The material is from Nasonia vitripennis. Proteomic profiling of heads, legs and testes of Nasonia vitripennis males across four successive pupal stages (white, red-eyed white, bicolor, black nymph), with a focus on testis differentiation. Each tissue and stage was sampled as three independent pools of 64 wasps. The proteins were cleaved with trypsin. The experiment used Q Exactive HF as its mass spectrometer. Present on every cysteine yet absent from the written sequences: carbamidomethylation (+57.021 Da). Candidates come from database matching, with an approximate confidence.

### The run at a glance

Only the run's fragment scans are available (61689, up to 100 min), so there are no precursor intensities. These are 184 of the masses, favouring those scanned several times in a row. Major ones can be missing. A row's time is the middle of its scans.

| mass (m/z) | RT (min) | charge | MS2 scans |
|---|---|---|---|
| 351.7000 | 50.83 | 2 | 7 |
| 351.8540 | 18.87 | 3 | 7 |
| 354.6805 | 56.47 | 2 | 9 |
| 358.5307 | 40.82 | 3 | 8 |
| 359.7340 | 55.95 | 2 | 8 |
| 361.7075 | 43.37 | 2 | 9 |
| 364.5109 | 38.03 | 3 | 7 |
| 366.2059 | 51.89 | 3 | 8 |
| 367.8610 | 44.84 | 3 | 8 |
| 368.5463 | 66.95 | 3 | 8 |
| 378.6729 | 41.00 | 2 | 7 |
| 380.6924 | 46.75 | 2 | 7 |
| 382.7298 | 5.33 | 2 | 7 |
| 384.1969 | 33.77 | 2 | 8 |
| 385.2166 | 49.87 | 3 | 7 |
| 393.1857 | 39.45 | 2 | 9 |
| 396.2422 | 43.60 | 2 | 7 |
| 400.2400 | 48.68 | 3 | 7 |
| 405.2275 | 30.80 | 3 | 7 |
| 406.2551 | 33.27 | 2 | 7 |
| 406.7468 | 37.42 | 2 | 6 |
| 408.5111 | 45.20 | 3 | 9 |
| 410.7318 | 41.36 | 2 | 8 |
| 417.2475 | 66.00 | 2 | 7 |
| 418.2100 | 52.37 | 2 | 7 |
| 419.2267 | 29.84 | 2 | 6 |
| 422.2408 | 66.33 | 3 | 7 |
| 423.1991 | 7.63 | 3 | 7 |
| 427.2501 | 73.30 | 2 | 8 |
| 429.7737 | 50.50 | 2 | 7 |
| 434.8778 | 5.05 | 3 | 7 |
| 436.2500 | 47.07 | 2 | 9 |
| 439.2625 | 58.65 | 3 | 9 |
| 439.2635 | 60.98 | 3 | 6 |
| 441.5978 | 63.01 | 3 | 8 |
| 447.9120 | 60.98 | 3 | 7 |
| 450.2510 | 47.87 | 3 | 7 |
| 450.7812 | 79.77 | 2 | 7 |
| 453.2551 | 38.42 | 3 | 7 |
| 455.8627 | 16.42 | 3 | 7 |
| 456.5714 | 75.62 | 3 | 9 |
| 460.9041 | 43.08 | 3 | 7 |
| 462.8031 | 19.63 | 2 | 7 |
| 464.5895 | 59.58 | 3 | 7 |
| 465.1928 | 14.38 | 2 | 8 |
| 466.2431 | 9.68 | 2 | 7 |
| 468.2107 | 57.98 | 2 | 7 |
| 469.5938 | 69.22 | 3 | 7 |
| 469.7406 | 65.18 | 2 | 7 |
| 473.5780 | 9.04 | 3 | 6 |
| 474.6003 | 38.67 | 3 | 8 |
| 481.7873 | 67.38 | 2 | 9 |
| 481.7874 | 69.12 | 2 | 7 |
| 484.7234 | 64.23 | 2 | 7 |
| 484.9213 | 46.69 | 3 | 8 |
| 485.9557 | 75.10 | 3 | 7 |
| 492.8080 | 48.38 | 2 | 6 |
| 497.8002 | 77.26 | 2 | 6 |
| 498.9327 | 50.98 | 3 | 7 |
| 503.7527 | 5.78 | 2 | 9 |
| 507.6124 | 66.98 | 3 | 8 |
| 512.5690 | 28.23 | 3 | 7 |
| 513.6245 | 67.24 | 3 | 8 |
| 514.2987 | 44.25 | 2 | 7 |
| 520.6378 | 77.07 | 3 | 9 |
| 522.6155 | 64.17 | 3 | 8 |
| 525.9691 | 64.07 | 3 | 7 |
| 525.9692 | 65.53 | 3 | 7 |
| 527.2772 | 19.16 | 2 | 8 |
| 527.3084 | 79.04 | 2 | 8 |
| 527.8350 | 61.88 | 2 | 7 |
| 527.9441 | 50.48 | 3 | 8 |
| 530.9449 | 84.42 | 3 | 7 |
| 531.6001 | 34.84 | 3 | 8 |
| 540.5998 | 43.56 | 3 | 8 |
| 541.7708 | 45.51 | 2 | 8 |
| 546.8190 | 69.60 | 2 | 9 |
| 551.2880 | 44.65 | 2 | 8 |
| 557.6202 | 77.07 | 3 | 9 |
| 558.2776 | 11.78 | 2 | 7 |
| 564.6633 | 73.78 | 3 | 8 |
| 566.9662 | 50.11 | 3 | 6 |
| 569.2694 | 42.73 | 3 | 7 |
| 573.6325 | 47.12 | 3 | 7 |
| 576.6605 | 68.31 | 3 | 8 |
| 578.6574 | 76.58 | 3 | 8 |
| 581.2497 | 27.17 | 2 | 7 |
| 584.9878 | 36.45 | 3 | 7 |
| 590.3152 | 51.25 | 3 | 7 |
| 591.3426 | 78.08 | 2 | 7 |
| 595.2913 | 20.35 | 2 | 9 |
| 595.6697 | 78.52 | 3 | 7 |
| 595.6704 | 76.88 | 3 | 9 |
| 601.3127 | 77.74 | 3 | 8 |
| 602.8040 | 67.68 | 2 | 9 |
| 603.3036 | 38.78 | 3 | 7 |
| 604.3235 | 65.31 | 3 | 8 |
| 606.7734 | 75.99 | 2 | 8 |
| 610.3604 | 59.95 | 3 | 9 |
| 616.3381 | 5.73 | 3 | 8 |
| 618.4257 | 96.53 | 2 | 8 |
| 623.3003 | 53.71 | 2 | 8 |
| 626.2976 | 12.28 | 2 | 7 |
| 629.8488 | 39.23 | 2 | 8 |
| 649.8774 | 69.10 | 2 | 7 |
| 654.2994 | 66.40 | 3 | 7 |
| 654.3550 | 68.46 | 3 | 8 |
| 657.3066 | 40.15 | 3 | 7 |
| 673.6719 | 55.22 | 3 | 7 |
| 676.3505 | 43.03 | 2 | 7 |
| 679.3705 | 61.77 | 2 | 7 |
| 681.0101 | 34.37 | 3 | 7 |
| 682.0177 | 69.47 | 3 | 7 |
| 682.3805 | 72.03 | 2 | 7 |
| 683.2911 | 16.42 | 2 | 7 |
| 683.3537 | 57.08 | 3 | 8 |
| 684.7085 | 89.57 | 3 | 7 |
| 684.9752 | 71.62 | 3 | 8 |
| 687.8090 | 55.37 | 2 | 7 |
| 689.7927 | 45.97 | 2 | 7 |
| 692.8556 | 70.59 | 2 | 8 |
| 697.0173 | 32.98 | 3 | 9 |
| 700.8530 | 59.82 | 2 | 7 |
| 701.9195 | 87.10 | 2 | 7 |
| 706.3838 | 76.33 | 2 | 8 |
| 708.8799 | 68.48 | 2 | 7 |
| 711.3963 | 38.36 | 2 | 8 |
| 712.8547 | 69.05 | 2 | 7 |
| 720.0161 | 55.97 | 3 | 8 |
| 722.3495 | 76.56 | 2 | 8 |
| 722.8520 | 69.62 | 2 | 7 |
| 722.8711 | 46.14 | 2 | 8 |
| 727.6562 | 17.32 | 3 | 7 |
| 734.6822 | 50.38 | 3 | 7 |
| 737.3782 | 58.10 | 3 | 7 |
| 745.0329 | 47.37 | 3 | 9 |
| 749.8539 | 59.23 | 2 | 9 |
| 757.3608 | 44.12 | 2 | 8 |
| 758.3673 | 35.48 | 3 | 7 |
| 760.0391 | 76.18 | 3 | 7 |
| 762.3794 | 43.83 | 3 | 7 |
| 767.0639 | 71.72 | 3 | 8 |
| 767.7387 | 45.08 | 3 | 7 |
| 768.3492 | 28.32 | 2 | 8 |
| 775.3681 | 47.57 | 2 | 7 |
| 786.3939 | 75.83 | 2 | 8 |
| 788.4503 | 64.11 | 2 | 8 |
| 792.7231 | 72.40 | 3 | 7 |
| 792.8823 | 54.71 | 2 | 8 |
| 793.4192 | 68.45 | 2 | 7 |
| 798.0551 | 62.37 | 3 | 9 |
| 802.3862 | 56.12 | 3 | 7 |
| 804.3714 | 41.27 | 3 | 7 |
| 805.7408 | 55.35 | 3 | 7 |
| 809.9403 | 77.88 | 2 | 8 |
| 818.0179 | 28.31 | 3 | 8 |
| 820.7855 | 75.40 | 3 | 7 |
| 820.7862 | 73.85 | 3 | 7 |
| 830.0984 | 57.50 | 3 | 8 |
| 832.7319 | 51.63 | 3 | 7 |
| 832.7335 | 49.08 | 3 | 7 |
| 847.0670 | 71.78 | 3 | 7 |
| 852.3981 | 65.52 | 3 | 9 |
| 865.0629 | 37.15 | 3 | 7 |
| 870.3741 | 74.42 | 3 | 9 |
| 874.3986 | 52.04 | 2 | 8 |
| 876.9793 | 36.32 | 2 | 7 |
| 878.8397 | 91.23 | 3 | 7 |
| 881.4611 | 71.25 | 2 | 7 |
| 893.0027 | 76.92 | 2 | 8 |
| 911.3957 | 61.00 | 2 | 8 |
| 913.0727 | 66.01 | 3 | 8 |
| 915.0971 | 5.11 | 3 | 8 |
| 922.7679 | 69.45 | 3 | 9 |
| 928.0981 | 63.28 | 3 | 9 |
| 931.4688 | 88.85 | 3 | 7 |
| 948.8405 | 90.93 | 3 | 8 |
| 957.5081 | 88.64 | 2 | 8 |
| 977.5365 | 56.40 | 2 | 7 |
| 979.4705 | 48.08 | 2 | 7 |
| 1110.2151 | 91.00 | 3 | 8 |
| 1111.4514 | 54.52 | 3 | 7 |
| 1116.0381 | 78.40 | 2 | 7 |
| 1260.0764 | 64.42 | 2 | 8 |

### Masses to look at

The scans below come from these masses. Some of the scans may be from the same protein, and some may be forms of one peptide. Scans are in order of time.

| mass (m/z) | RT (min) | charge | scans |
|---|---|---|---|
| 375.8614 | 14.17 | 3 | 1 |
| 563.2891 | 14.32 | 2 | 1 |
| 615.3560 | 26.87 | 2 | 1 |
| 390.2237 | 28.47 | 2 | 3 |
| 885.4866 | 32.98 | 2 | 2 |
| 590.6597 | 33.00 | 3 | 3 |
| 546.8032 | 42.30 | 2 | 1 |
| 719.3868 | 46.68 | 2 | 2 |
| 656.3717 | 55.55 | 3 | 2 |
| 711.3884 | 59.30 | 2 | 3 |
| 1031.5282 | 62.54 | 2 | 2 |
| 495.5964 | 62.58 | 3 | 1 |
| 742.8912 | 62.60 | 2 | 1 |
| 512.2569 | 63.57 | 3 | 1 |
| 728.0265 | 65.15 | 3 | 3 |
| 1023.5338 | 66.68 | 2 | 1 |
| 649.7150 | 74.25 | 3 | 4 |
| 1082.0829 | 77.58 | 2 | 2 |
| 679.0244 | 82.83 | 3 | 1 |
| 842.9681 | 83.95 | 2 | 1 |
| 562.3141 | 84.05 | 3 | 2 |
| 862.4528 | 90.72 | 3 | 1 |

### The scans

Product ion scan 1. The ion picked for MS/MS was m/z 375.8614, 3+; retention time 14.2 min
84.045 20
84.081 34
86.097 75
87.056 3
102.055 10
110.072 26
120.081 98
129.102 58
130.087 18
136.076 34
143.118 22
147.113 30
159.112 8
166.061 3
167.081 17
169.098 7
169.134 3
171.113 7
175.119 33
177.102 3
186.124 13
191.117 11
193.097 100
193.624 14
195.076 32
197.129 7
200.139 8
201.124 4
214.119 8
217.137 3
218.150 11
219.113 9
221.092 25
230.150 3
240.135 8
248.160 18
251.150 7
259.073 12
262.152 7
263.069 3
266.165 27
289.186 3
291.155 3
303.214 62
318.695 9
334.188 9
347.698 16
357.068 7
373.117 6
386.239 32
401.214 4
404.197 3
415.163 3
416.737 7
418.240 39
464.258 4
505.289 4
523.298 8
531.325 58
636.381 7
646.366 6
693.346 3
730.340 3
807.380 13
What each peak is: y1 +K = 147.11, y2 +A = 218.15, y3 +A = 289.19, y4 +P = 386.24, y4^2+ = 193.62, y5 +H = 523.30, y5^2+ = 262.15, y6 +I = 636.38, y6^2+ = 318.70, y1-18 = 129.10, y1-17 = 130.09, y2-18 = 200.14, y2-17 = 201.12, y8-17^2+ = 416.74, b2-18 = 259.07, b3-18 = 373.12, a1 = 102.06, PAA internal = 240.14, NVIH internal = 464.26, immonium E-18 = 84.05, immonium K-17 = 84.08, immonium L/I = 86.10, immonium N = 87.06, immonium H = 110.07
ID: EM[Oxidation]NVIHPAAK
Certainty: 0.99
From: T-complex protein 1 subunit delta (100118805, A0A7M7G3I7)

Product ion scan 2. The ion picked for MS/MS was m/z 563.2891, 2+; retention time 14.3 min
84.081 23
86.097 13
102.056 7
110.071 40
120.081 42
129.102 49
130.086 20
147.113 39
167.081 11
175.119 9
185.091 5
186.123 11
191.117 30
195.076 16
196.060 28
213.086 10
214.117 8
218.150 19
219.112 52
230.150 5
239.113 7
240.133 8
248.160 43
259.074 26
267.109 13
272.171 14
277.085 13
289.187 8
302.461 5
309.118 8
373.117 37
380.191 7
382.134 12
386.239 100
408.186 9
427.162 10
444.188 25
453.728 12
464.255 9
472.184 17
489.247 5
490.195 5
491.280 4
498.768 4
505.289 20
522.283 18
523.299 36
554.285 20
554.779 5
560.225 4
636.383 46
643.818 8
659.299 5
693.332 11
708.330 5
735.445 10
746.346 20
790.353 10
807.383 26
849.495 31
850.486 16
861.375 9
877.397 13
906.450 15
Same neutral mass as scan 1, in a different charge state and at about the same time. The peaks in common include scan 1's y1, y2, y3, y4, y5 and y6.
What each peak is: y1 +K = 147.11, y2 +A = 218.15, y3 +A = 289.19, y4 +P = 386.24, y5 +H = 523.30, y6 +I = 636.38, y7 +V = 735.45, y8 +N = 849.50, y9^2+ +M[Oxidation] = 498.77, b2 +EM[Oxidation] = 277.09, b4 +NV = 490.20, y1-18 = 129.10, y1-17 = 130.09, b2-64 = 213.09, b2-18 = 259.07, b3-18 = 373.12, b4-18 = 472.18, a1 = 102.06, precursor-18^2+ = 554.29, precursor-17^2+ = 554.78, NV-28 internal = 186.12, NV internal = 214.12, PAA internal = 240.13, immonium K-17 = 84.08, immonium L/I = 86.10, immonium H = 110.07
ID: EM[Oxidation]NVIHPAAK
Certainty: 0.99
From: T-complex protein 1 subunit delta (100118805, A0A7M7G3I7)

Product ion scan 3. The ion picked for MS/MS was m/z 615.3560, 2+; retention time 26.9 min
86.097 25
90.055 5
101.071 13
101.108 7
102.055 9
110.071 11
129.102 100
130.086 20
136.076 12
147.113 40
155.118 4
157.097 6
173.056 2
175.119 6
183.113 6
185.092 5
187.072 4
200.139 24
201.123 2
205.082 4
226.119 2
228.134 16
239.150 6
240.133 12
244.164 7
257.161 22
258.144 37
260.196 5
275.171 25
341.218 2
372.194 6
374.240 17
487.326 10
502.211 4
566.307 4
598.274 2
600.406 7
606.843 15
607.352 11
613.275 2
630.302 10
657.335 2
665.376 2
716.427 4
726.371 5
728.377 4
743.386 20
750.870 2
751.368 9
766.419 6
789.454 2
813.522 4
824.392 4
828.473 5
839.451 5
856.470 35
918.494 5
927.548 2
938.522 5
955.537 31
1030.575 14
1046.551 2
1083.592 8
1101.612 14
What each peak is: y1 +K = 147.11, y2 +Q = 275.17, y3 +V = 374.24, y4 +L = 487.33, y5 +L = 600.41, y7 +NV = 813.52, y9 +GC = 1030.58, y10 +A = 1101.61, b2 +KA = 200.14, b3 +G = 257.16, b6 +CNV = 630.30, b7 +L = 743.39, b7^2+ = 372.19, b8 +L = 856.47, b9 +V = 955.54, b10 +Q = 1083.59, y1-18 = 129.10, y1-17 = 130.09, y2-17 = 258.14, b2-17 = 183.11, b3-18 = 239.15, b3-17 = 240.13, b6-17 = 613.28, b8-17 = 839.45, a1 = 101.11, a8 = 828.47, a9 = 927.55, precursor-17^2+ = 606.84, VQ internal = 228.13, LVQ internal = 341.22, immonium L/I = 86.10, immonium Q = 101.07
ID: KAGCNVLLVQK
Certainty: 0.99
From: T-complex protein 1 subunit delta (100118805, A0A7M7G3I7)

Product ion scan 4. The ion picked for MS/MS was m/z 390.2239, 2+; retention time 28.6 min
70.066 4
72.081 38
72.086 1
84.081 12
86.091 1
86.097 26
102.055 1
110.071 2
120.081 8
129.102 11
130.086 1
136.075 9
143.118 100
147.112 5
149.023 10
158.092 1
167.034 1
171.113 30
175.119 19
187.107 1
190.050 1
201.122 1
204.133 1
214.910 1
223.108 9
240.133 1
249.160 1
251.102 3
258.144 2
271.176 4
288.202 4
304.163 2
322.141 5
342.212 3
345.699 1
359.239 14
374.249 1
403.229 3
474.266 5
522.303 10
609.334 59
What each peak is: y1 +R = 175.12, y2 +I = 288.20, y3 +A = 359.24, y4 +Y = 522.30, y5 +S = 609.33, b2 +AV = 171.11, b3 +S = 258.14, y1-17 = 158.09, y2-17 = 271.18, y3-17 = 342.21, y6-18^2+ = 345.70, b3-18 = 240.13, a2 = 143.12, VS internal = 187.11, SY-28 internal = 223.11, SY internal = 251.10, SYA internal = 322.14, immonium V = 72.08, immonium L/I = 86.10, immonium Y = 136.08
ID: AVSYAIR
Certainty: 0.99
From: T-complex protein 1 subunit delta (100118805, A0A7M7G3I7)

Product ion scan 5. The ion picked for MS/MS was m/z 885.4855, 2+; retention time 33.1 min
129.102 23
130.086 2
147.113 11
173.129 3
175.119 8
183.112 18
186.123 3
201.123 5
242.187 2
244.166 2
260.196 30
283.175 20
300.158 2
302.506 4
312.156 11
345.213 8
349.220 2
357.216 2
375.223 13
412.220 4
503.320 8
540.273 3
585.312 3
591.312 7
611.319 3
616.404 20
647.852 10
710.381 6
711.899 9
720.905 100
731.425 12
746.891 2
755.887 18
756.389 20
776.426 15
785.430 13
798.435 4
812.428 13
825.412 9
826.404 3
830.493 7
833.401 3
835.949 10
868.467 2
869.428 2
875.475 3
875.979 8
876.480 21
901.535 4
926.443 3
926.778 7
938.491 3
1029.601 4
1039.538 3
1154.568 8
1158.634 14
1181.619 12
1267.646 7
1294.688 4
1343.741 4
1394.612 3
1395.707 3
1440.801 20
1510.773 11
What each peak is: y1 +K = 147.11, y2 +I = 260.20, y3 +D = 375.22, y4 +K = 503.32, y5 +L = 616.40, y6 +D = 731.43, y7 +V = 830.49, y8 +A = 901.54, y9 +Q = 1029.60, y10 +E = 1158.63, y12 +GK = 1343.74, y13 +P = 1440.80, y13^2+ = 720.91, y14^2+ +E = 785.43, y15^2+ +T = 835.95, b2 +VT = 201.12, b8 = 869.43, b10 +AV = 1039.54, b11 +D = 1154.57, b12 +L = 1267.65, b14 +KD = 1510.77, b14^2+ = 755.89, b15^2+ +I = 812.43, y1-18 = 129.10, y1-17 = 130.09, y2-18 = 242.19, y3-18 = 357.22, y13-18^2+ = 711.90, y14-18^2+ = 776.43, b2-18 = 183.11, b3-18 = 312.16, b14-18^2+ = 746.89, a2 = 173.13, precursor-18^2+ = 876.48, GK internal = 186.12, PGK internal = 283.18, EPGK internal = 412.22, PGKEQ internal = 540.27, b14^2+ isotope = 756.39
ID: VTEPGKEQAVDLKDIK
Certainty: 0.99
From: T-complex protein 1 subunit delta (100118805, A0A7M7G3I7)

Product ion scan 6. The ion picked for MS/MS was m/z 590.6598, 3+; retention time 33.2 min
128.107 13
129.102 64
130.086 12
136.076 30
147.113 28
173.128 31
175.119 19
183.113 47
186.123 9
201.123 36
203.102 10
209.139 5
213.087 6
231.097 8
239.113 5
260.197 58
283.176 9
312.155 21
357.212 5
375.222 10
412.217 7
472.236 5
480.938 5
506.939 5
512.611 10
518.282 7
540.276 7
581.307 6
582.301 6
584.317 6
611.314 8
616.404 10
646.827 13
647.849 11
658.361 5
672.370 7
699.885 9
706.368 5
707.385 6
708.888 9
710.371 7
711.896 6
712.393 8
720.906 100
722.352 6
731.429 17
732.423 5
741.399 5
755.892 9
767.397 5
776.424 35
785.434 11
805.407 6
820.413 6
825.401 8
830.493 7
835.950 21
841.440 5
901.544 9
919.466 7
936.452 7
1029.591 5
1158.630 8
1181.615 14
Same neutral mass as scan 5, in a different charge state and at about the same time. Recurring here: scan 5's y6, y7, y8, y9, y10, y13^2+, y14^2+ and y15^2+.
What each peak is: y1 +K = 147.11, y2 +I = 260.20, y3 +D = 375.22, y5 +LK = 616.40, y6 +D = 731.43, y7 +V = 830.49, y8 +A = 901.54, y9 +Q = 1029.59, y10 +E = 1158.63, y12^2+ +GK = 672.37, y13^2+ +P = 720.91, y13^3+ = 480.94, y14^2+ +E = 785.43, y15^2+ +T = 835.95, b2 +VT = 201.12, b14^2+ = 755.89, y1-18 = 129.10, y1-17 = 130.09, y3-18 = 357.21, y13-18^2+ = 711.90, y13-17^2+ = 712.39, y14-18^2+ = 776.42, b2-18 = 183.11, b3-18 = 312.16, a2 = 173.13, GK internal = 186.12, TE-28 internal = 203.10, TE-18 internal = 213.09, TE internal = 231.10, PGK internal = 283.18, EPGK internal = 412.22, PGKEQ internal = 540.28, PGKEQA internal = 611.31
ID: VTEPGKEQAVDLKDIK
Certainty: 0.99
From: T-complex protein 1 subunit delta (100118805, A0A7M7G3I7)

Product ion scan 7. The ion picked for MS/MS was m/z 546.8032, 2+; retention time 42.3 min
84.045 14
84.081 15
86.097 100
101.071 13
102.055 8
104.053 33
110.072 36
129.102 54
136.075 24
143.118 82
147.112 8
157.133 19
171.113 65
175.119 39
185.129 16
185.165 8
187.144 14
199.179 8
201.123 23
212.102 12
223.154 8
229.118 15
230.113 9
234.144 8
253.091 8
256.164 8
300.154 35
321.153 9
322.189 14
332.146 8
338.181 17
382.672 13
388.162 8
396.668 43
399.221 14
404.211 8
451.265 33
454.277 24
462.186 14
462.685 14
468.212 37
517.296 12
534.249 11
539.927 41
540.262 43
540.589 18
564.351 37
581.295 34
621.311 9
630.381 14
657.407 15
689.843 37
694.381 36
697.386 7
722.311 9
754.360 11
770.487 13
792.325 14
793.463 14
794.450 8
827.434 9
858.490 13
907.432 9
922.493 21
What each peak is: y1 +K = 147.11, y2 +S = 234.14, y4 +SM[Oxidation] = 468.21, y5 +I = 581.30, y6 +L = 694.38, y8 +EV = 922.49, b2 +AV = 171.11, b3 +E = 300.15, b4 +V = 399.22, y1-18 = 129.10, y4-64 = 404.21, y5-64 = 517.30, y6-64 = 630.38, y8-64 = 858.49, a2 = 143.12, immonium E-18 = 84.05, immonium K-17 = 84.08, immonium L/I = 86.10, immonium E = 102.06, immonium M = 104.05
ID: AVEVLISM[Oxidation]SK
Certainty: 0.99
From: T-complex protein 1 subunit delta (100118805, A0A7M7G3I7)

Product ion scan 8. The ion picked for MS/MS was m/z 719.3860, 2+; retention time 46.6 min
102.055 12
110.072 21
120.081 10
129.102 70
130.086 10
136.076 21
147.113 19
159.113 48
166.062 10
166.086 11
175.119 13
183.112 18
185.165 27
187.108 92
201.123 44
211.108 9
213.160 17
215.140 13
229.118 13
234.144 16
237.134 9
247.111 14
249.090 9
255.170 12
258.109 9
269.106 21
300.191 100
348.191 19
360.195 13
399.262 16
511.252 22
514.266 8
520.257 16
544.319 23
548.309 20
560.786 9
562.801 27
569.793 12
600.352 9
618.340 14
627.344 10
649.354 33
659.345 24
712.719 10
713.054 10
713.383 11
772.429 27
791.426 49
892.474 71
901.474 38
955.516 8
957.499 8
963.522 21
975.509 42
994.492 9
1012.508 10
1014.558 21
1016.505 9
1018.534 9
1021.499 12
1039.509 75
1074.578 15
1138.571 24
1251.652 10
What each peak is: y1 +K = 147.11, y2 +S = 234.14, y3 +N = 348.19, y5 +SL = 548.31, y6 +T = 649.35, y8 +AA = 791.43, y9 +T = 892.47, y10 +M[Oxidation] = 1039.51, y10^2+ = 520.26, y11 +V = 1138.57, y11^2+ = 569.79, y12 +L = 1251.65, b2 +SV = 187.11, b3 +L = 300.19, b4 +V = 399.26, y1-18 = 129.10, y1-17 = 130.09, y10-64 = 975.51, y10-18 = 1021.50, y10-18^2+ = 511.25, y11-64 = 1074.58, y11-18^2+ = 560.79, a2 = 159.11, SL-18 internal = 183.11, VL-28 internal = 185.17, SL internal = 201.12, VL internal = 213.16, VM[Oxidation] internal = 247.11, M[Oxidation]T internal = 249.09, LVM[Oxidation] internal = 360.20
ID: SVLVM[Oxidation]TAATSLNSK
Certainty: 0.99
From: T-complex protein 1 subunit delta (100118805, A0A7M7G3I7)

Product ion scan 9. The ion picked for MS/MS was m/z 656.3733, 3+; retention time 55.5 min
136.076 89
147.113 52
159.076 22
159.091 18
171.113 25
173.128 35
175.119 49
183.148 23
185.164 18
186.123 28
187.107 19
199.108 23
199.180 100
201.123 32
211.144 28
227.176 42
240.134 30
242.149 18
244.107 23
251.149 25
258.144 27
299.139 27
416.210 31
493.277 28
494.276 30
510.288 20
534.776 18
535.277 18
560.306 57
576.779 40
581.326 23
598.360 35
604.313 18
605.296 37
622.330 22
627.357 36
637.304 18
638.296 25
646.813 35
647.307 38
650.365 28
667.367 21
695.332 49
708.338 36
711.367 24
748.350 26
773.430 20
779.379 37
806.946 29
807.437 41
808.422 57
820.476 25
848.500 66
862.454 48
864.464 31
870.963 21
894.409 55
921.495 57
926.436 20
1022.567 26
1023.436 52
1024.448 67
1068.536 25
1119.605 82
What each peak is: y1 +K = 147.11, y4 +AFQ = 493.28, y6 +SD = 695.33, y7 +I = 808.42, y8 +L = 921.50, y9 +T = 1022.57, y10 +P = 1119.61, y10^2+ = 560.31, y14^2+ = 806.95, y15^2+ +Q = 870.96, b2 +LL = 227.18, b5 +QKD = 598.36, b7 +IH = 848.50, b14^2+ = 773.43, y2-17 = 258.14, y15-17^2+ = 862.45, b5-17 = 581.33, a2 = 199.18, precursor-18^3+ = 650.37, KDIH internal = 494.28
ID: LLQKDIHPTLISDAFQK
Certainty: 0.99
From: T-complex protein 1 subunit delta (100118805, A0A7M7G3I7)

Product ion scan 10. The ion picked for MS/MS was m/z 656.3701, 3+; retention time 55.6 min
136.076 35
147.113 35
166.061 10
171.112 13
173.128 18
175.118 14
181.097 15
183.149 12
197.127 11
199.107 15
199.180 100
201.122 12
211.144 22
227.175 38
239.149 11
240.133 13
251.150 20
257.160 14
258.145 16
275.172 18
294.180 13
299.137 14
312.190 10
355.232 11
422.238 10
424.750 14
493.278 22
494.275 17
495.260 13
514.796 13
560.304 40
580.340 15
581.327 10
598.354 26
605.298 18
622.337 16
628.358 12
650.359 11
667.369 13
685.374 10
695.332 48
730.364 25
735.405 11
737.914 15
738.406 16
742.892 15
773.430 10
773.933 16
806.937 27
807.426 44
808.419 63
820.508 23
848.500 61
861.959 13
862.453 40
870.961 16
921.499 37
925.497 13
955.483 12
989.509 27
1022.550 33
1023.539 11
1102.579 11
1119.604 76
Same precursor as scan 9 and at about the same time. Shared peaks include scan 9's y6, y7, y8, y9, y10, y10^2+, y14^2+ and y15^2+.
What each peak is: y1 +K = 147.11, y2 +Q = 275.17, y3 +F = 422.24, y4 +A = 493.28, y6 +SD = 695.33, y7 +I = 808.42, y8 +L = 921.50, y9 +T = 1022.55, y10 +P = 1119.60, y10^2+ = 560.30, y12^2+ +IH = 685.37, y13^2+ +D = 742.89, y14^2+ +K = 806.94, y15^2+ +Q = 870.96, b2 +LL = 227.18, b3 +Q = 355.23, b5 +KD = 598.35, b7 +IH = 848.50, b7^2+ = 424.75, b10^2+ +PTL = 580.34, b13^2+ +ISD = 737.91, b14^2+ +A = 773.43, y2-18 = 257.16, y2-17 = 258.15, y10-17 = 1102.58, y15-18^2+ = 861.96, y15-17^2+ = 862.45, b5-17 = 581.33, b9-18^2+ = 514.80, a2 = 199.18, precursor-18^3+ = 650.36, PT-28 internal = 171.11, IS-28 internal = 173.13, PT-18 internal = 181.10, PT internal = 199.11, IS internal = 201.12, IH internal = 251.15, PTL-18 internal = 294.18, PTL internal = 312.19, b14^2+ isotope = 773.93
ID: LLQKDIHPTLISDAFQK
Certainty: 0.99
From: T-complex protein 1 subunit delta (100118805, A0A7M7G3I7)

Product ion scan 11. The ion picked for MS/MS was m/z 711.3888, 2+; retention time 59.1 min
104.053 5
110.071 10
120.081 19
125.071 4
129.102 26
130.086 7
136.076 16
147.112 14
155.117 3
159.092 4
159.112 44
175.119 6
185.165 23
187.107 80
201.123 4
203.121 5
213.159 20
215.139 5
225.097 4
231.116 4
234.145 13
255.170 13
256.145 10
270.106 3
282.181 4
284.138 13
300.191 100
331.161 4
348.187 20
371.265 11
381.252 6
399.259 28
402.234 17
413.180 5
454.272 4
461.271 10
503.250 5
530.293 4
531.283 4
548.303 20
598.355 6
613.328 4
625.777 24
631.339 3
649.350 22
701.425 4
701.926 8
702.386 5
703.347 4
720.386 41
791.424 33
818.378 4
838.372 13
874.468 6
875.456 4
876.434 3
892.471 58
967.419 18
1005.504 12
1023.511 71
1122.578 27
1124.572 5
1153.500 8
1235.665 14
Compared with scan 8, the neutral mass is about 15.99 Da lighter. Shared peaks include that scan's b4, y1, y2, y3, y5, y6, y8 and y9. Shifted by that mass: that scan's y10 to 1023.51, y11 to 1122.58, y12 to 1235.67.
What each peak is: y1 +K = 147.11, y2 +S = 234.15, y3 +N = 348.19, y4 +L = 461.27, y5 +S = 548.30, y6 +T = 649.35, y7 +A = 720.39, y8 +A = 791.42, y9 +T = 892.47, y10 +M = 1023.51, y11 +V = 1122.58, y12 +L = 1235.67, b2 +SV = 187.11, b3 +L = 300.19, b4 +V = 399.26, b7 +MTA = 702.39, b9 +AT = 874.47, y1-18 = 129.10, y1-17 = 130.09, y3-17 = 331.16, y10-18 = 1005.50, y10-18^2+ = 503.25, b3-18 = 282.18, b4-18 = 381.25, a2 = 159.11, a4 = 371.27, VL-28 internal = 185.17, SL internal = 201.12, VM-28 internal = 203.12, VL internal = 213.16, VM internal = 231.12, immonium M = 104.05
ID: SVLVMTAATSLNSK
Certainty: 0.99
From: T-complex protein 1 subunit delta (100118805, A0A7M7G3I7)

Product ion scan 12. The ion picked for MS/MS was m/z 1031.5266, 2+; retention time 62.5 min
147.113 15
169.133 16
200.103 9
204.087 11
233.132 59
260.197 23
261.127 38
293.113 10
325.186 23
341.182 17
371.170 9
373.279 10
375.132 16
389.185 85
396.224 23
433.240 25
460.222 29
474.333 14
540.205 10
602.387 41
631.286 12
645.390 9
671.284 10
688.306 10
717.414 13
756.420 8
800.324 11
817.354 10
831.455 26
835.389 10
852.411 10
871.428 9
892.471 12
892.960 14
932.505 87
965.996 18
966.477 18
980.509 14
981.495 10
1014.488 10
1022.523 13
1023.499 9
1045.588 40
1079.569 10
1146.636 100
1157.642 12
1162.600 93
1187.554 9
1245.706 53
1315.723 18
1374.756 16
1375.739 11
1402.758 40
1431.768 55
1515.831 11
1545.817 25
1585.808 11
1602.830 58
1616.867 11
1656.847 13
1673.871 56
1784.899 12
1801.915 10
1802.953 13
What each peak is: y1 +K = 147.11, y2 +L = 260.20, y3 +I = 373.28, y4 +T = 474.33, y6 +GA = 602.39, y7 +D = 717.41, y8 +N = 831.46, y9 +T = 932.51, y10 +I = 1045.59, y11 +T = 1146.64, y12 +V = 1245.71, y13 +E = 1374.76, y14 +G = 1431.77, y15 +N = 1545.82, y16 +G = 1602.83, y17 +A = 1673.87, y18 +Q = 1801.92, b2 +M[Oxidation]I = 261.13, b3 +Q = 389.19, b4 +A = 460.22, b6 +GN = 631.29, b7 +G = 688.31, b8 +E = 817.35, y16-17 = 1585.81, y17-17 = 1656.85, y18-17 = 1784.90, y18-18^2+ = 892.47, y18-17^2+ = 892.96, b3-64 = 325.19, b3-18 = 371.17, b4-64 = 396.22, b7-17 = 671.28, b8-17 = 800.32, a2 = 233.13, precursor-18^2+ = 1022.52, QA internal = 200.10
ID: M[Oxidation]IQAGNGEVTITNDGATILK
Certainty: 0.99
From: T-complex protein 1 subunit delta (100118805, A0A7M7G3I7)

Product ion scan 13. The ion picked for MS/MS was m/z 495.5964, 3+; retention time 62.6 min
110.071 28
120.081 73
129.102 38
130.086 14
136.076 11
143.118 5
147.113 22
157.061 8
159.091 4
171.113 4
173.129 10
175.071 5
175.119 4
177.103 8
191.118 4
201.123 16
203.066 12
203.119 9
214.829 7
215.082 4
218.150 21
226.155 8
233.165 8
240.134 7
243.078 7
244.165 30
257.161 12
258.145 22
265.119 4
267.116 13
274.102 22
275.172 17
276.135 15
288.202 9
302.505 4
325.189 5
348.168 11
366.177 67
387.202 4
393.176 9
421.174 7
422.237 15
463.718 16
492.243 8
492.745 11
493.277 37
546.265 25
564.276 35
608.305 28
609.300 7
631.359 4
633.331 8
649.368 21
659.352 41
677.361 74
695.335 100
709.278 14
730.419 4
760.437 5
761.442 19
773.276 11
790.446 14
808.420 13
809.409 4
Against scan 10, this peptide measures about 482.32 Da lighter. Recurring here: scan 10's y1, y2, y3, y4, y6 and y7. Moved by the same mass: scan 10's b7 to 366.18 (b3 here).
What each peak is: y1 +K = 147.11, y2 +Q = 275.17, y3 +F = 422.24, y4 +A = 493.28, y5 +D = 608.31, y6 +S = 695.34, y6^2+ = 348.17, y7 +I = 808.42, b3 +DIH = 366.18, b5 +PT = 564.28, b6 +L = 677.36, b7 +I = 790.45, y1-18 = 129.10, y1-17 = 130.09, y2-18 = 257.16, y2-17 = 258.15, b5-18 = 546.27, b6-18 = 659.35, a2 = 201.12, a6 = 649.37, SD-28 internal = 175.07, SD internal = 203.07, SDA internal = 274.10, FQ internal = 276.14, SDAF internal = 421.17, immonium H = 110.07, immonium F = 120.08
ID: DIHPTLISDAFQK
Certainty: 0.99
From: T-complex protein 1 subunit delta (100118805, A0A7M7G3I7)

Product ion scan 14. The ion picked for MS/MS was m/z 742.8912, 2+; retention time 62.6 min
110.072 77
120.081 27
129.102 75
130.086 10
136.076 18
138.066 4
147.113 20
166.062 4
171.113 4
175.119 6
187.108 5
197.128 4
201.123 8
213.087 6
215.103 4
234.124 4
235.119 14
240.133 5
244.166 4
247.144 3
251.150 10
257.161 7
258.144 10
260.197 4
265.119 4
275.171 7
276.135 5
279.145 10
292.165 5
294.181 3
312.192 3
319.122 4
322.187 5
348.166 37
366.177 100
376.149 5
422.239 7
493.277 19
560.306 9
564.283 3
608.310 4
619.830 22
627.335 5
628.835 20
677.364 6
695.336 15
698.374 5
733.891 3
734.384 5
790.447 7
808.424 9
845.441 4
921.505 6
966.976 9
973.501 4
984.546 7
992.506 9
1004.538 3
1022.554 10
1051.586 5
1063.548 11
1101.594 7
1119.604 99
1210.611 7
The same neutral mass as scan 13, at another charge and at about the same time. Shared peaks include scan 13's b7, y1, y2, y3, y4, y5, y6 and y7.
What each peak is: y1 +K = 147.11, y2 +Q = 275.17, y3 +F = 422.24, y4 +A = 493.28, y5 +D = 608.31, y6 +S = 695.34, y7 +I = 808.42, y8 +L = 921.51, y9 +T = 1022.55, y10 +P = 1119.60, y10^2+ = 560.31, y11^2+ +H = 628.84, b3 +DIH = 366.18, b5 +PT = 564.28, b6 +L = 677.36, b7 +I = 790.45, b9 +SD = 992.51, b10 +A = 1063.55, b11 +F = 1210.61, y1-18 = 129.10, y1-17 = 130.09, y2-18 = 257.16, y2-17 = 258.14, y9-18 = 1004.54, y10-18 = 1101.59, y11-18^2+ = 619.83, a2 = 201.12, precursor-18^2+ = 733.89, precursor-17^2+ = 734.38, HP internal = 235.12, IH internal = 251.15, FQ internal = 276.14, PTL-18 internal = 294.18, PTL internal = 312.19, PTLISD internal = 627.34, immonium H = 110.07, immonium F = 120.08
ID: DIHPTLISDAFQK
Certainty: 0.99
From: T-complex protein 1 subunit delta (100118805, A0A7M7G3I7)

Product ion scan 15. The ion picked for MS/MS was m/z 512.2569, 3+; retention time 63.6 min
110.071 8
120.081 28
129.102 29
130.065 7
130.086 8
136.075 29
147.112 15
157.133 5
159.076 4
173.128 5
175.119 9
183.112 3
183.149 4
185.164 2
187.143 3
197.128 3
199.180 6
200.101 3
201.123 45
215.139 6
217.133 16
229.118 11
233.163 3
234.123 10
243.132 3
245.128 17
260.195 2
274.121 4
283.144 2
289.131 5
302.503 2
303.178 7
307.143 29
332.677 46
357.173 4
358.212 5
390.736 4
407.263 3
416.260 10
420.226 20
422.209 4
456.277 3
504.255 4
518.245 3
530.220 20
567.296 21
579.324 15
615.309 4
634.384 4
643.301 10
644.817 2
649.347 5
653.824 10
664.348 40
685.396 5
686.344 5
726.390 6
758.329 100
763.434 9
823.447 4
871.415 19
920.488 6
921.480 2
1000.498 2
What each peak is: y1 +K = 147.11, y2 +C = 307.14, y3 +I = 420.23, y4 +F = 567.30, y5 +P = 664.35, y5^2+ = 332.68, y10^2+ = 653.82, b2 +DI = 229.12, b5 +ERE = 643.30, b6 +D = 758.33, b7 +I = 871.42, y1-18 = 129.10, y1-17 = 130.09, y2-18 = 289.13, y10-18^2+ = 644.82, a2 = 201.12, a5 = 615.31, IE-28 internal = 215.14, PF-28 internal = 217.13, IE internal = 243.13, PF internal = 245.13, IC internal = 274.12, IPF internal = 358.21, PFIC internal = 518.25, ERED internal = 530.22, immonium F = 120.08
ID: DIEREDIPFICK
Certainty: 0.99
From: T-complex protein 1 subunit delta (100118805, A0A7M7G3I7)

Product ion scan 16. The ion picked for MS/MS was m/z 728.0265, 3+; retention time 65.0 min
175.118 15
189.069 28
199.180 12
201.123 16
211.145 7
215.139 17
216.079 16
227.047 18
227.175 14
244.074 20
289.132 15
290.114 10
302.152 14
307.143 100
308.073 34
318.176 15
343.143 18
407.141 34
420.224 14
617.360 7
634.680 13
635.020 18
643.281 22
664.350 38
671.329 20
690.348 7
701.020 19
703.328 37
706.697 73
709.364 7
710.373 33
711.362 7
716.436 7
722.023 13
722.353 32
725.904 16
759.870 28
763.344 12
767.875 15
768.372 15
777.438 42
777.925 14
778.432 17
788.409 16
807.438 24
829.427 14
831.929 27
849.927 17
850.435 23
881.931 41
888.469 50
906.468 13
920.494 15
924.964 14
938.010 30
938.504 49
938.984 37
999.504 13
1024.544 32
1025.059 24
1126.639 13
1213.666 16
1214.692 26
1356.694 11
Against scan 15, this peptide measures about 647.31 Da heavier. Shared peaks include scan 15's y2, y3 and y5.
What each peak is: y2 +CK = 307.14, y3 +I = 420.22, y5 +PF = 664.35, y6 +I = 777.44, y11^2+ = 710.37, y12^2+ +D = 767.88, y13^2+ +K = 831.93, y14^2+ +I = 888.47, y15^2+ +V = 938.01, b2 +CM[Oxidation] = 308.07, b3 +V = 407.14, b6 +IKD = 763.34, b11^2+ = 703.33, b12^2+ +I = 759.87, b14^2+ +PF = 881.93, y2-18 = 289.13, y2-17 = 290.11, b2-64 = 244.07, b3-64 = 343.14, precursor-64^3+ = 706.70, precursor-18^3+ = 722.02, precursor-17^3+ = 722.35, IP internal = 211.15, y12^2+ isotope = 768.37, y15^2+ isotope = 938.50
ID: CM[Oxidation]VIKDIEREDIPFICK
Certainty: 0.99
From: T-complex protein 1 subunit delta (100118805, A0A7M7G3I7)

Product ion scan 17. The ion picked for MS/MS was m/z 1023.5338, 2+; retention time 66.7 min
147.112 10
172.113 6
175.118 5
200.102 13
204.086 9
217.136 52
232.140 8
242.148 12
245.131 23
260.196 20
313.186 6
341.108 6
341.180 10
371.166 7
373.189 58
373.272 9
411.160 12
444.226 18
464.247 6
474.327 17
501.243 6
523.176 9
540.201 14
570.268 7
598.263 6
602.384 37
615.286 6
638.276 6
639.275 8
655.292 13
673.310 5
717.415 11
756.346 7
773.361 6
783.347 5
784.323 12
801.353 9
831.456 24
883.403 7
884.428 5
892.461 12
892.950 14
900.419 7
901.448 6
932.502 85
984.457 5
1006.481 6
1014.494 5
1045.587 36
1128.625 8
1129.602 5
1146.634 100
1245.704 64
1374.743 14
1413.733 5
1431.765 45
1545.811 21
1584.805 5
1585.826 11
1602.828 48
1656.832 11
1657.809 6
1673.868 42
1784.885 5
Against scan 12, this peptide measures about 15.99 Da lighter. Shared peaks include that scan's y10, y11, y12, y13, y14, y15, y16 and y17. Moved by the same mass: that scan's b3 to 373.19, b4 to 444.23, b6 to 615.29, b8 to 801.35.
What each peak is: y1 +K = 147.11, y2 +L = 260.20, y4 +TI = 474.33, y6 +GA = 602.38, y7 +D = 717.42, y8 +N = 831.46, y9 +T = 932.50, y10 +I = 1045.59, y11 +T = 1146.63, y12 +V = 1245.70, y13 +E = 1374.74, y14 +G = 1431.77, y15 +N = 1545.81, y16 +G = 1602.83, y17 +A = 1673.87, b2 +MI = 245.13, b3 +Q = 373.19, b4 +A = 444.23, b5 +G = 501.24, b6 +N = 615.29, b8 +GE = 801.35, b9 +V = 900.42, y11-18 = 1128.63, y11-17 = 1129.60, y16-18 = 1584.81, y17-17 = 1656.83, y18-17 = 1784.89, y18-18^2+ = 892.46, y18-17^2+ = 892.95, b6-17 = 598.26, b8-18 = 783.35, b8-17 = 784.32, b9-17 = 883.40, a2 = 217.14, a8 = 773.36, QA internal = 200.10, IQ internal = 242.15, IQA internal = 313.19, QAGN internal = 371.17
ID: MIQAGNGEVTITNDGATILK
Certainty: 0.99
From: T-complex protein 1 subunit delta (100118805, A0A7M7G3I7)

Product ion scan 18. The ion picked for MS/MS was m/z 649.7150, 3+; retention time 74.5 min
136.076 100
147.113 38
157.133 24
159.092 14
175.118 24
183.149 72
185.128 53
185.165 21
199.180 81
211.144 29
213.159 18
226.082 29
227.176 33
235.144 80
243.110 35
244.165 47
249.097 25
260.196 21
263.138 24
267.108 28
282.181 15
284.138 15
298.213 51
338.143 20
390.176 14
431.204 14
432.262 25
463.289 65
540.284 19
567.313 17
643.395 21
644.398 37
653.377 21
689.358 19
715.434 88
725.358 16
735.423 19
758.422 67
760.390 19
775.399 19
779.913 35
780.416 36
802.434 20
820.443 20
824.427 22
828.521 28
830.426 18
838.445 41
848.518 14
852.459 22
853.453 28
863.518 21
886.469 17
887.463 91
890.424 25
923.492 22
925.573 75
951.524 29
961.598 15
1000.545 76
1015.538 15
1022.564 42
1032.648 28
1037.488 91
What each peak is: y1 +K = 147.11, y2 +L = 260.20, y6 = 644.40, y7 +A = 715.43, y8 +I = 828.52, y9 +P = 925.57, y9^2+ = 463.29, b7 = 725.36, b8 +L = 838.45, b9 +L = 951.52, b10 +A = 1022.56, LAP internal = 282.18, LLA internal = 298.21, PIAVDA internal = 567.31
ID: VVSQHSSLLAPIAVDAVLK
Certainty: 0.99
From: T-complex protein 1 subunit delta (100118805, A0A7M7G3I7)

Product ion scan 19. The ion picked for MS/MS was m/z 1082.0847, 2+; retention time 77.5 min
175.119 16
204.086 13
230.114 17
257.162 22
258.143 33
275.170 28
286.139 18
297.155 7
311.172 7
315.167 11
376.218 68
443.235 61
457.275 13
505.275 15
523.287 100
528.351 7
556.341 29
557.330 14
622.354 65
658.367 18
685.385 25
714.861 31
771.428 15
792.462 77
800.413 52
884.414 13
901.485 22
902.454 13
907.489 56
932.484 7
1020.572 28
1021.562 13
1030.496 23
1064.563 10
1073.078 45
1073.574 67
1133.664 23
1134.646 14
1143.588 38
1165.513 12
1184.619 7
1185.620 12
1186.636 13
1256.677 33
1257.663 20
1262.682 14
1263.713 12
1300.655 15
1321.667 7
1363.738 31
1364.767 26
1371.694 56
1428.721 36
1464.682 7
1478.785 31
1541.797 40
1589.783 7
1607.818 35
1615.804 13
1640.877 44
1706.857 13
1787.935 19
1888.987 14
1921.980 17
What each peak is: y2 +QK = 275.17, y3 +T = 376.22, y4 +F = 523.29, y5 +V = 622.35, y7 +GI = 792.46, y8 +D = 907.49, y9 +I = 1020.57, y10 +L = 1133.66, y11 +E = 1262.68, y12 +T = 1363.74, y13 +D = 1478.79, y14 +E = 1607.82, y15 +V = 1706.86, y18 +GGT = 1921.98, b5 = 457.28, b6 +V = 556.34, b7 +E = 685.39, b8 +D = 800.41, b10 +TE = 1030.50, b11 +L = 1143.59, b12 +I = 1256.68, b13 +D = 1371.69, b14 +G = 1428.72, b14^2+ = 714.86, b15 +I = 1541.80, b16 +V = 1640.88, b17 +F = 1787.94, b18 +T = 1888.99, y2-18 = 257.16, y2-17 = 258.14, y4-18 = 505.28, y14-18 = 1589.78, a6 = 528.35, precursor-18^2+ = 1073.08, precursor-17^2+ = 1073.57, TQ internal = 230.11, IDG internal = 286.14, GGTV internal = 315.17
ID: KLGGTVEDTELIDGIVFTQK
Certainty: 0.99
From: T-complex protein 1 subunit delta (100118805, A0A7M7G3I7)

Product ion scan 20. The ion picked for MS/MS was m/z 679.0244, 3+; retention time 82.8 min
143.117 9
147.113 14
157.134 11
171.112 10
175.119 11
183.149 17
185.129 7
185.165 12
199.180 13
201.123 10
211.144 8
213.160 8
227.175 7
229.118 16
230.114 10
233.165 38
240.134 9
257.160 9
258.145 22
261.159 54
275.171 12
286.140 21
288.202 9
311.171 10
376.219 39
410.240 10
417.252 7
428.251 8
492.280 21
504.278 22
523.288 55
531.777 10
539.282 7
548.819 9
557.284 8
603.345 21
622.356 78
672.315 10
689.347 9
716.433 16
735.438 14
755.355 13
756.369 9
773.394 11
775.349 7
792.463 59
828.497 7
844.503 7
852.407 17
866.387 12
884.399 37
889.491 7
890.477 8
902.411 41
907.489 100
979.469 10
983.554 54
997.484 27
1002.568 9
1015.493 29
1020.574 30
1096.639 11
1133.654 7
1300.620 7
Compared with scan 19, this peptide measures about 128.10 Da lighter. The peaks in common include that scan's y2, y3, y4, y5, y7, y8, y9 and y10. Moved by the same mass: scan 19's b8 to 672.32 (b7 here), b10 to 902.41 (b9 here), b11 to 1015.49 (b10 here), b14 to 1300.62 (b13 here).
What each peak is: y1 +K = 147.11, y2 +Q = 275.17, y3 +T = 376.22, y4 +F = 523.29, y5 +V = 622.36, y6 +I = 735.44, y7 +G = 792.46, y8 +D = 907.49, y9 +I = 1020.57, y10 +L = 1133.65, b2 +LG = 171.11, b5 +GTV = 428.25, b7 +ED = 672.32, b9 +TE = 902.41, b10 +L = 1015.49, b13 +IDG = 1300.62, y2-18 = 257.16, y2-17 = 258.15, y9-18 = 1002.57, b4-18 = 311.17, b5-18 = 410.24, b6-18 = 539.28, b8-18 = 755.36, b9-18 = 884.40, b10-18 = 997.48, a2 = 143.12, IV-28 internal = 185.17, LI-28 internal = 199.18, TV internal = 201.12, IV internal = 213.16, LI internal = 227.18, VE internal = 229.12, TQ internal = 230.11, IDG internal = 286.14, GIVF internal = 417.25
ID: LGGTVEDTELIDGIVFTQK
Certainty: 0.99
From: T-complex protein 1 subunit delta (100118805, A0A7M7G3I7)

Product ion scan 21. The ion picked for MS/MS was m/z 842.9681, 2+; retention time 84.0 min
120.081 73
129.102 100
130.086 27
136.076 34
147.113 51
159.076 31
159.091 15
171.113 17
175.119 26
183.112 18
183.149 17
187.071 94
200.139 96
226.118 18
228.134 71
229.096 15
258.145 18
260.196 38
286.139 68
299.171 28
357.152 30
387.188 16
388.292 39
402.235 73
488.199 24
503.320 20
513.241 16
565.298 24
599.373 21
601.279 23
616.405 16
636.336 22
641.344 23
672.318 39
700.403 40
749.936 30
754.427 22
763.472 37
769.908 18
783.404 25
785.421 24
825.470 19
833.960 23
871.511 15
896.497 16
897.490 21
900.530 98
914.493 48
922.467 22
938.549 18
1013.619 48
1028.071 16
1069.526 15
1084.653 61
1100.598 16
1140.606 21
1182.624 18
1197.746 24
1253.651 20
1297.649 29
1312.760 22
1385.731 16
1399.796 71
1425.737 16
What each peak is: y1 +K = 147.11, y2 +I = 260.20, y3 +K = 388.29, y4 +D = 503.32, y5 +L = 616.41, y6 +F = 763.47, y7 +H = 900.53, y8 +I = 1013.62, y9 +A = 1084.65, y10 +L = 1197.75, y10^2+ = 599.37, y11 +D = 1312.76, y12 +S = 1399.80, y12^2+ = 700.40, y13^2+ +V = 749.94, b2 +DA = 187.07, b3 +V = 286.14, b5 +SD = 488.20, b6 +L = 601.28, b7 +A = 672.32, b9 +IH = 922.47, b10 +F = 1069.53, b11 +L = 1182.62, b12 +D = 1297.65, b13 +K = 1425.74, b14^2+ +I = 769.91, y1-18 = 129.10, y1-17 = 130.09, a2 = 159.08, a3 = 258.15, precursor-18^2+ = 833.96, AV internal = 171.11, SDLA internal = 387.19, immonium F = 120.08
ID: DAVSDLAIHFLDKIK
Certainty: 0.99
From: T-complex protein 1 subunit delta (100118805, A0A7M7G3I7)

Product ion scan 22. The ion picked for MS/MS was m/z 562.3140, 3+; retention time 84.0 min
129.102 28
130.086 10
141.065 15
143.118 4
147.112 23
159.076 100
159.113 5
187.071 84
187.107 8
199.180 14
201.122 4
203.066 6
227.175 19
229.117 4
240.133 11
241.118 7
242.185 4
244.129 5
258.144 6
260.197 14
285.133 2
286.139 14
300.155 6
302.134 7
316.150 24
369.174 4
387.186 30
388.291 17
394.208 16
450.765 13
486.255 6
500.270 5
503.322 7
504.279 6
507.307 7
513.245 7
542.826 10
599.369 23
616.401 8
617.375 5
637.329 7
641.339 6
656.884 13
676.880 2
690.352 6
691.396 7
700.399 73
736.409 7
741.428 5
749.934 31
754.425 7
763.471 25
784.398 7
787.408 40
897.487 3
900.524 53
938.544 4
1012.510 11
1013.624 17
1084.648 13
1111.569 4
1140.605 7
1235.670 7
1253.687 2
Same neutral mass as scan 21, in a different charge state and at about the same time. The peaks in common include that scan's y4, y5, y6, y7, y9, y10^2+, y12^2+ and y13^2+.
What each peak is: y1 +K = 147.11, y2 +I = 260.20, y3 +K = 388.29, y4 +D = 503.32, y5 +L = 616.40, y6 +F = 763.47, y7 +H = 900.52, y7^2+ = 450.77, y8^2+ +I = 507.31, y9 +A = 1084.65, y9^2+ = 542.83, y10^2+ +L = 599.37, y11^2+ +D = 656.88, y12^2+ +S = 700.40, y13^2+ +V = 749.93, b2 +DA = 187.07, b3 +V = 286.14, y1-18 = 129.10, y1-17 = 130.09, y2-18 = 242.19, y12-18^2+ = 691.40, y13-17^2+ = 741.43, a2 = 159.08, a3 = 258.14, VS-28 internal = 159.11, VS internal = 187.11, DL-28 internal = 201.12, SD internal = 203.07, DL internal = 229.12, DK internal = 244.13, HF internal = 285.13, DLA internal = 300.16, VSD internal = 302.13, SDL internal = 316.15, SDLA internal = 387.19, FLDK internal = 504.28, HFLD internal = 513.25
ID: DAVSDLAIHFLDKIK
Certainty: 0.99
From: T-complex protein 1 subunit delta (100118805, A0A7M7G3I7)

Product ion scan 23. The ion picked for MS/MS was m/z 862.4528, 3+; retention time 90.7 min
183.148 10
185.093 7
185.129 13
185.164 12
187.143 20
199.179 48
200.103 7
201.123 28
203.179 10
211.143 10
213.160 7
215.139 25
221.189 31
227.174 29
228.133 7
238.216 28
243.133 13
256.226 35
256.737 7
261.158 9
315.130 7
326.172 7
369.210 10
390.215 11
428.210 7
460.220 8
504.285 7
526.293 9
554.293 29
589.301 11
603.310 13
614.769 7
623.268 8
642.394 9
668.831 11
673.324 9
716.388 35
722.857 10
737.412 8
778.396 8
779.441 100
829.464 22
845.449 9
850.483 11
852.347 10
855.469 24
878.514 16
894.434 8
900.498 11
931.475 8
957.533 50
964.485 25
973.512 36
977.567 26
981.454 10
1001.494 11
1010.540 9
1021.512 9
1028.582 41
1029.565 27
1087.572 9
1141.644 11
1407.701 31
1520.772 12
What each peak is: y5 = 603.31, y6 +L = 716.39, y7 +L = 829.46, y8 +A = 900.50, y9 +G = 957.53, y10 +A = 1028.58, y11 +I = 1141.64, b2 +AQ = 200.10, b3 +D = 315.13, b4 +I = 428.21, y10-18 = 1010.54
ID: AQDIEAGDGTTSVVVIAGALLEAVER isolated at M+1
Certainty: 0.90
From: T-complex protein 1 subunit delta (100118805, A0A7M7G3I7)

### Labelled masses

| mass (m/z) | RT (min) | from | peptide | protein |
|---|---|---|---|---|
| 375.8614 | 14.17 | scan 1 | EM[Oxidation]NVIHPAAK | T-complex protein 1 subunit delta (A0A7M7G3I7) |
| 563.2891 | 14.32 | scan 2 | EM[Oxidation]NVIHPAAK | T-complex protein 1 subunit delta (A0A7M7G3I7) |
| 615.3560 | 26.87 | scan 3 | KAGCNVLLVQK | T-complex protein 1 subunit delta (A0A7M7G3I7) |
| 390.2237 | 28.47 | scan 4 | AVSYAIR | T-complex protein 1 subunit delta (A0A7M7G3I7) |
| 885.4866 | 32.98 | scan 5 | VTEPGKEQAVDLKDIK | T-complex protein 1 subunit delta (A0A7M7G3I7) |
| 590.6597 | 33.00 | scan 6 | VTEPGKEQAVDLKDIK | T-complex protein 1 subunit delta (A0A7M7G3I7) |
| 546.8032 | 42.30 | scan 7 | AVEVLISM[Oxidation]SK | T-complex protein 1 subunit delta (A0A7M7G3I7) |
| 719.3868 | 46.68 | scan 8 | SVLVM[Oxidation]TAATSLNSK | T-complex protein 1 subunit delta (A0A7M7G3I7) |
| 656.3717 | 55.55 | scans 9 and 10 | LLQKDIHPTLISDAFQK | T-complex protein 1 subunit delta (A0A7M7G3I7) |
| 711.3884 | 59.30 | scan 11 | SVLVMTAATSLNSK | T-complex protein 1 subunit delta (A0A7M7G3I7) |
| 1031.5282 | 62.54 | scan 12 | M[Oxidation]IQAGNGEVTITNDGATILK | T-complex protein 1 subunit delta (A0A7M7G3I7) |
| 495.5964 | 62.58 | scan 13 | DIHPTLISDAFQK | T-complex protein 1 subunit delta (A0A7M7G3I7) |
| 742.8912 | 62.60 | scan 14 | DIHPTLISDAFQK | T-complex protein 1 subunit delta (A0A7M7G3I7) |
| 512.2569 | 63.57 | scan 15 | DIEREDIPFICK | T-complex protein 1 subunit delta (A0A7M7G3I7) |
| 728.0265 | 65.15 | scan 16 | CM[Oxidation]VIKDIEREDIPFICK | T-complex protein 1 subunit delta (A0A7M7G3I7) |
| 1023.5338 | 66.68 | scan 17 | MIQAGNGEVTITNDGATILK | T-complex protein 1 subunit delta (A0A7M7G3I7) |
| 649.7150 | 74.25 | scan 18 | VVSQHSSLLAPIAVDAVLK | T-complex protein 1 subunit delta (A0A7M7G3I7) |
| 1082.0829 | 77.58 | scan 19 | KLGGTVEDTELIDGIVFTQK | T-complex protein 1 subunit delta (A0A7M7G3I7) |
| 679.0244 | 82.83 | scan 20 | LGGTVEDTELIDGIVFTQK | T-complex protein 1 subunit delta (A0A7M7G3I7) |
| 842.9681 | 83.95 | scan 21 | DAVSDLAIHFLDKIK | T-complex protein 1 subunit delta (A0A7M7G3I7) |
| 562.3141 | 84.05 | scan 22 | DAVSDLAIHFLDKIK | T-complex protein 1 subunit delta (A0A7M7G3I7) |
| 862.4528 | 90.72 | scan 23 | AQDIEAGDGTTSVVVIAGALLEAVER isolated at M+1 | T-complex protein 1 subunit delta (A0A7M7G3I7) |

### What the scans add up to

- Scans 1, 2, 3, 4, 5, 6, 7, 8, 9, 10, 11, 12, 13, 14, 15, 16, 17, 18, 19, 20, 21, 22 and 23: 16 peptides of T-complex protein 1 subunit delta (100118805, A0A7M7G3I7). These scans cover residues 33-39, 50-79, 87-129, 134-143, 151-199, 203-222, 283-293 and 298-329 of its 530 residues.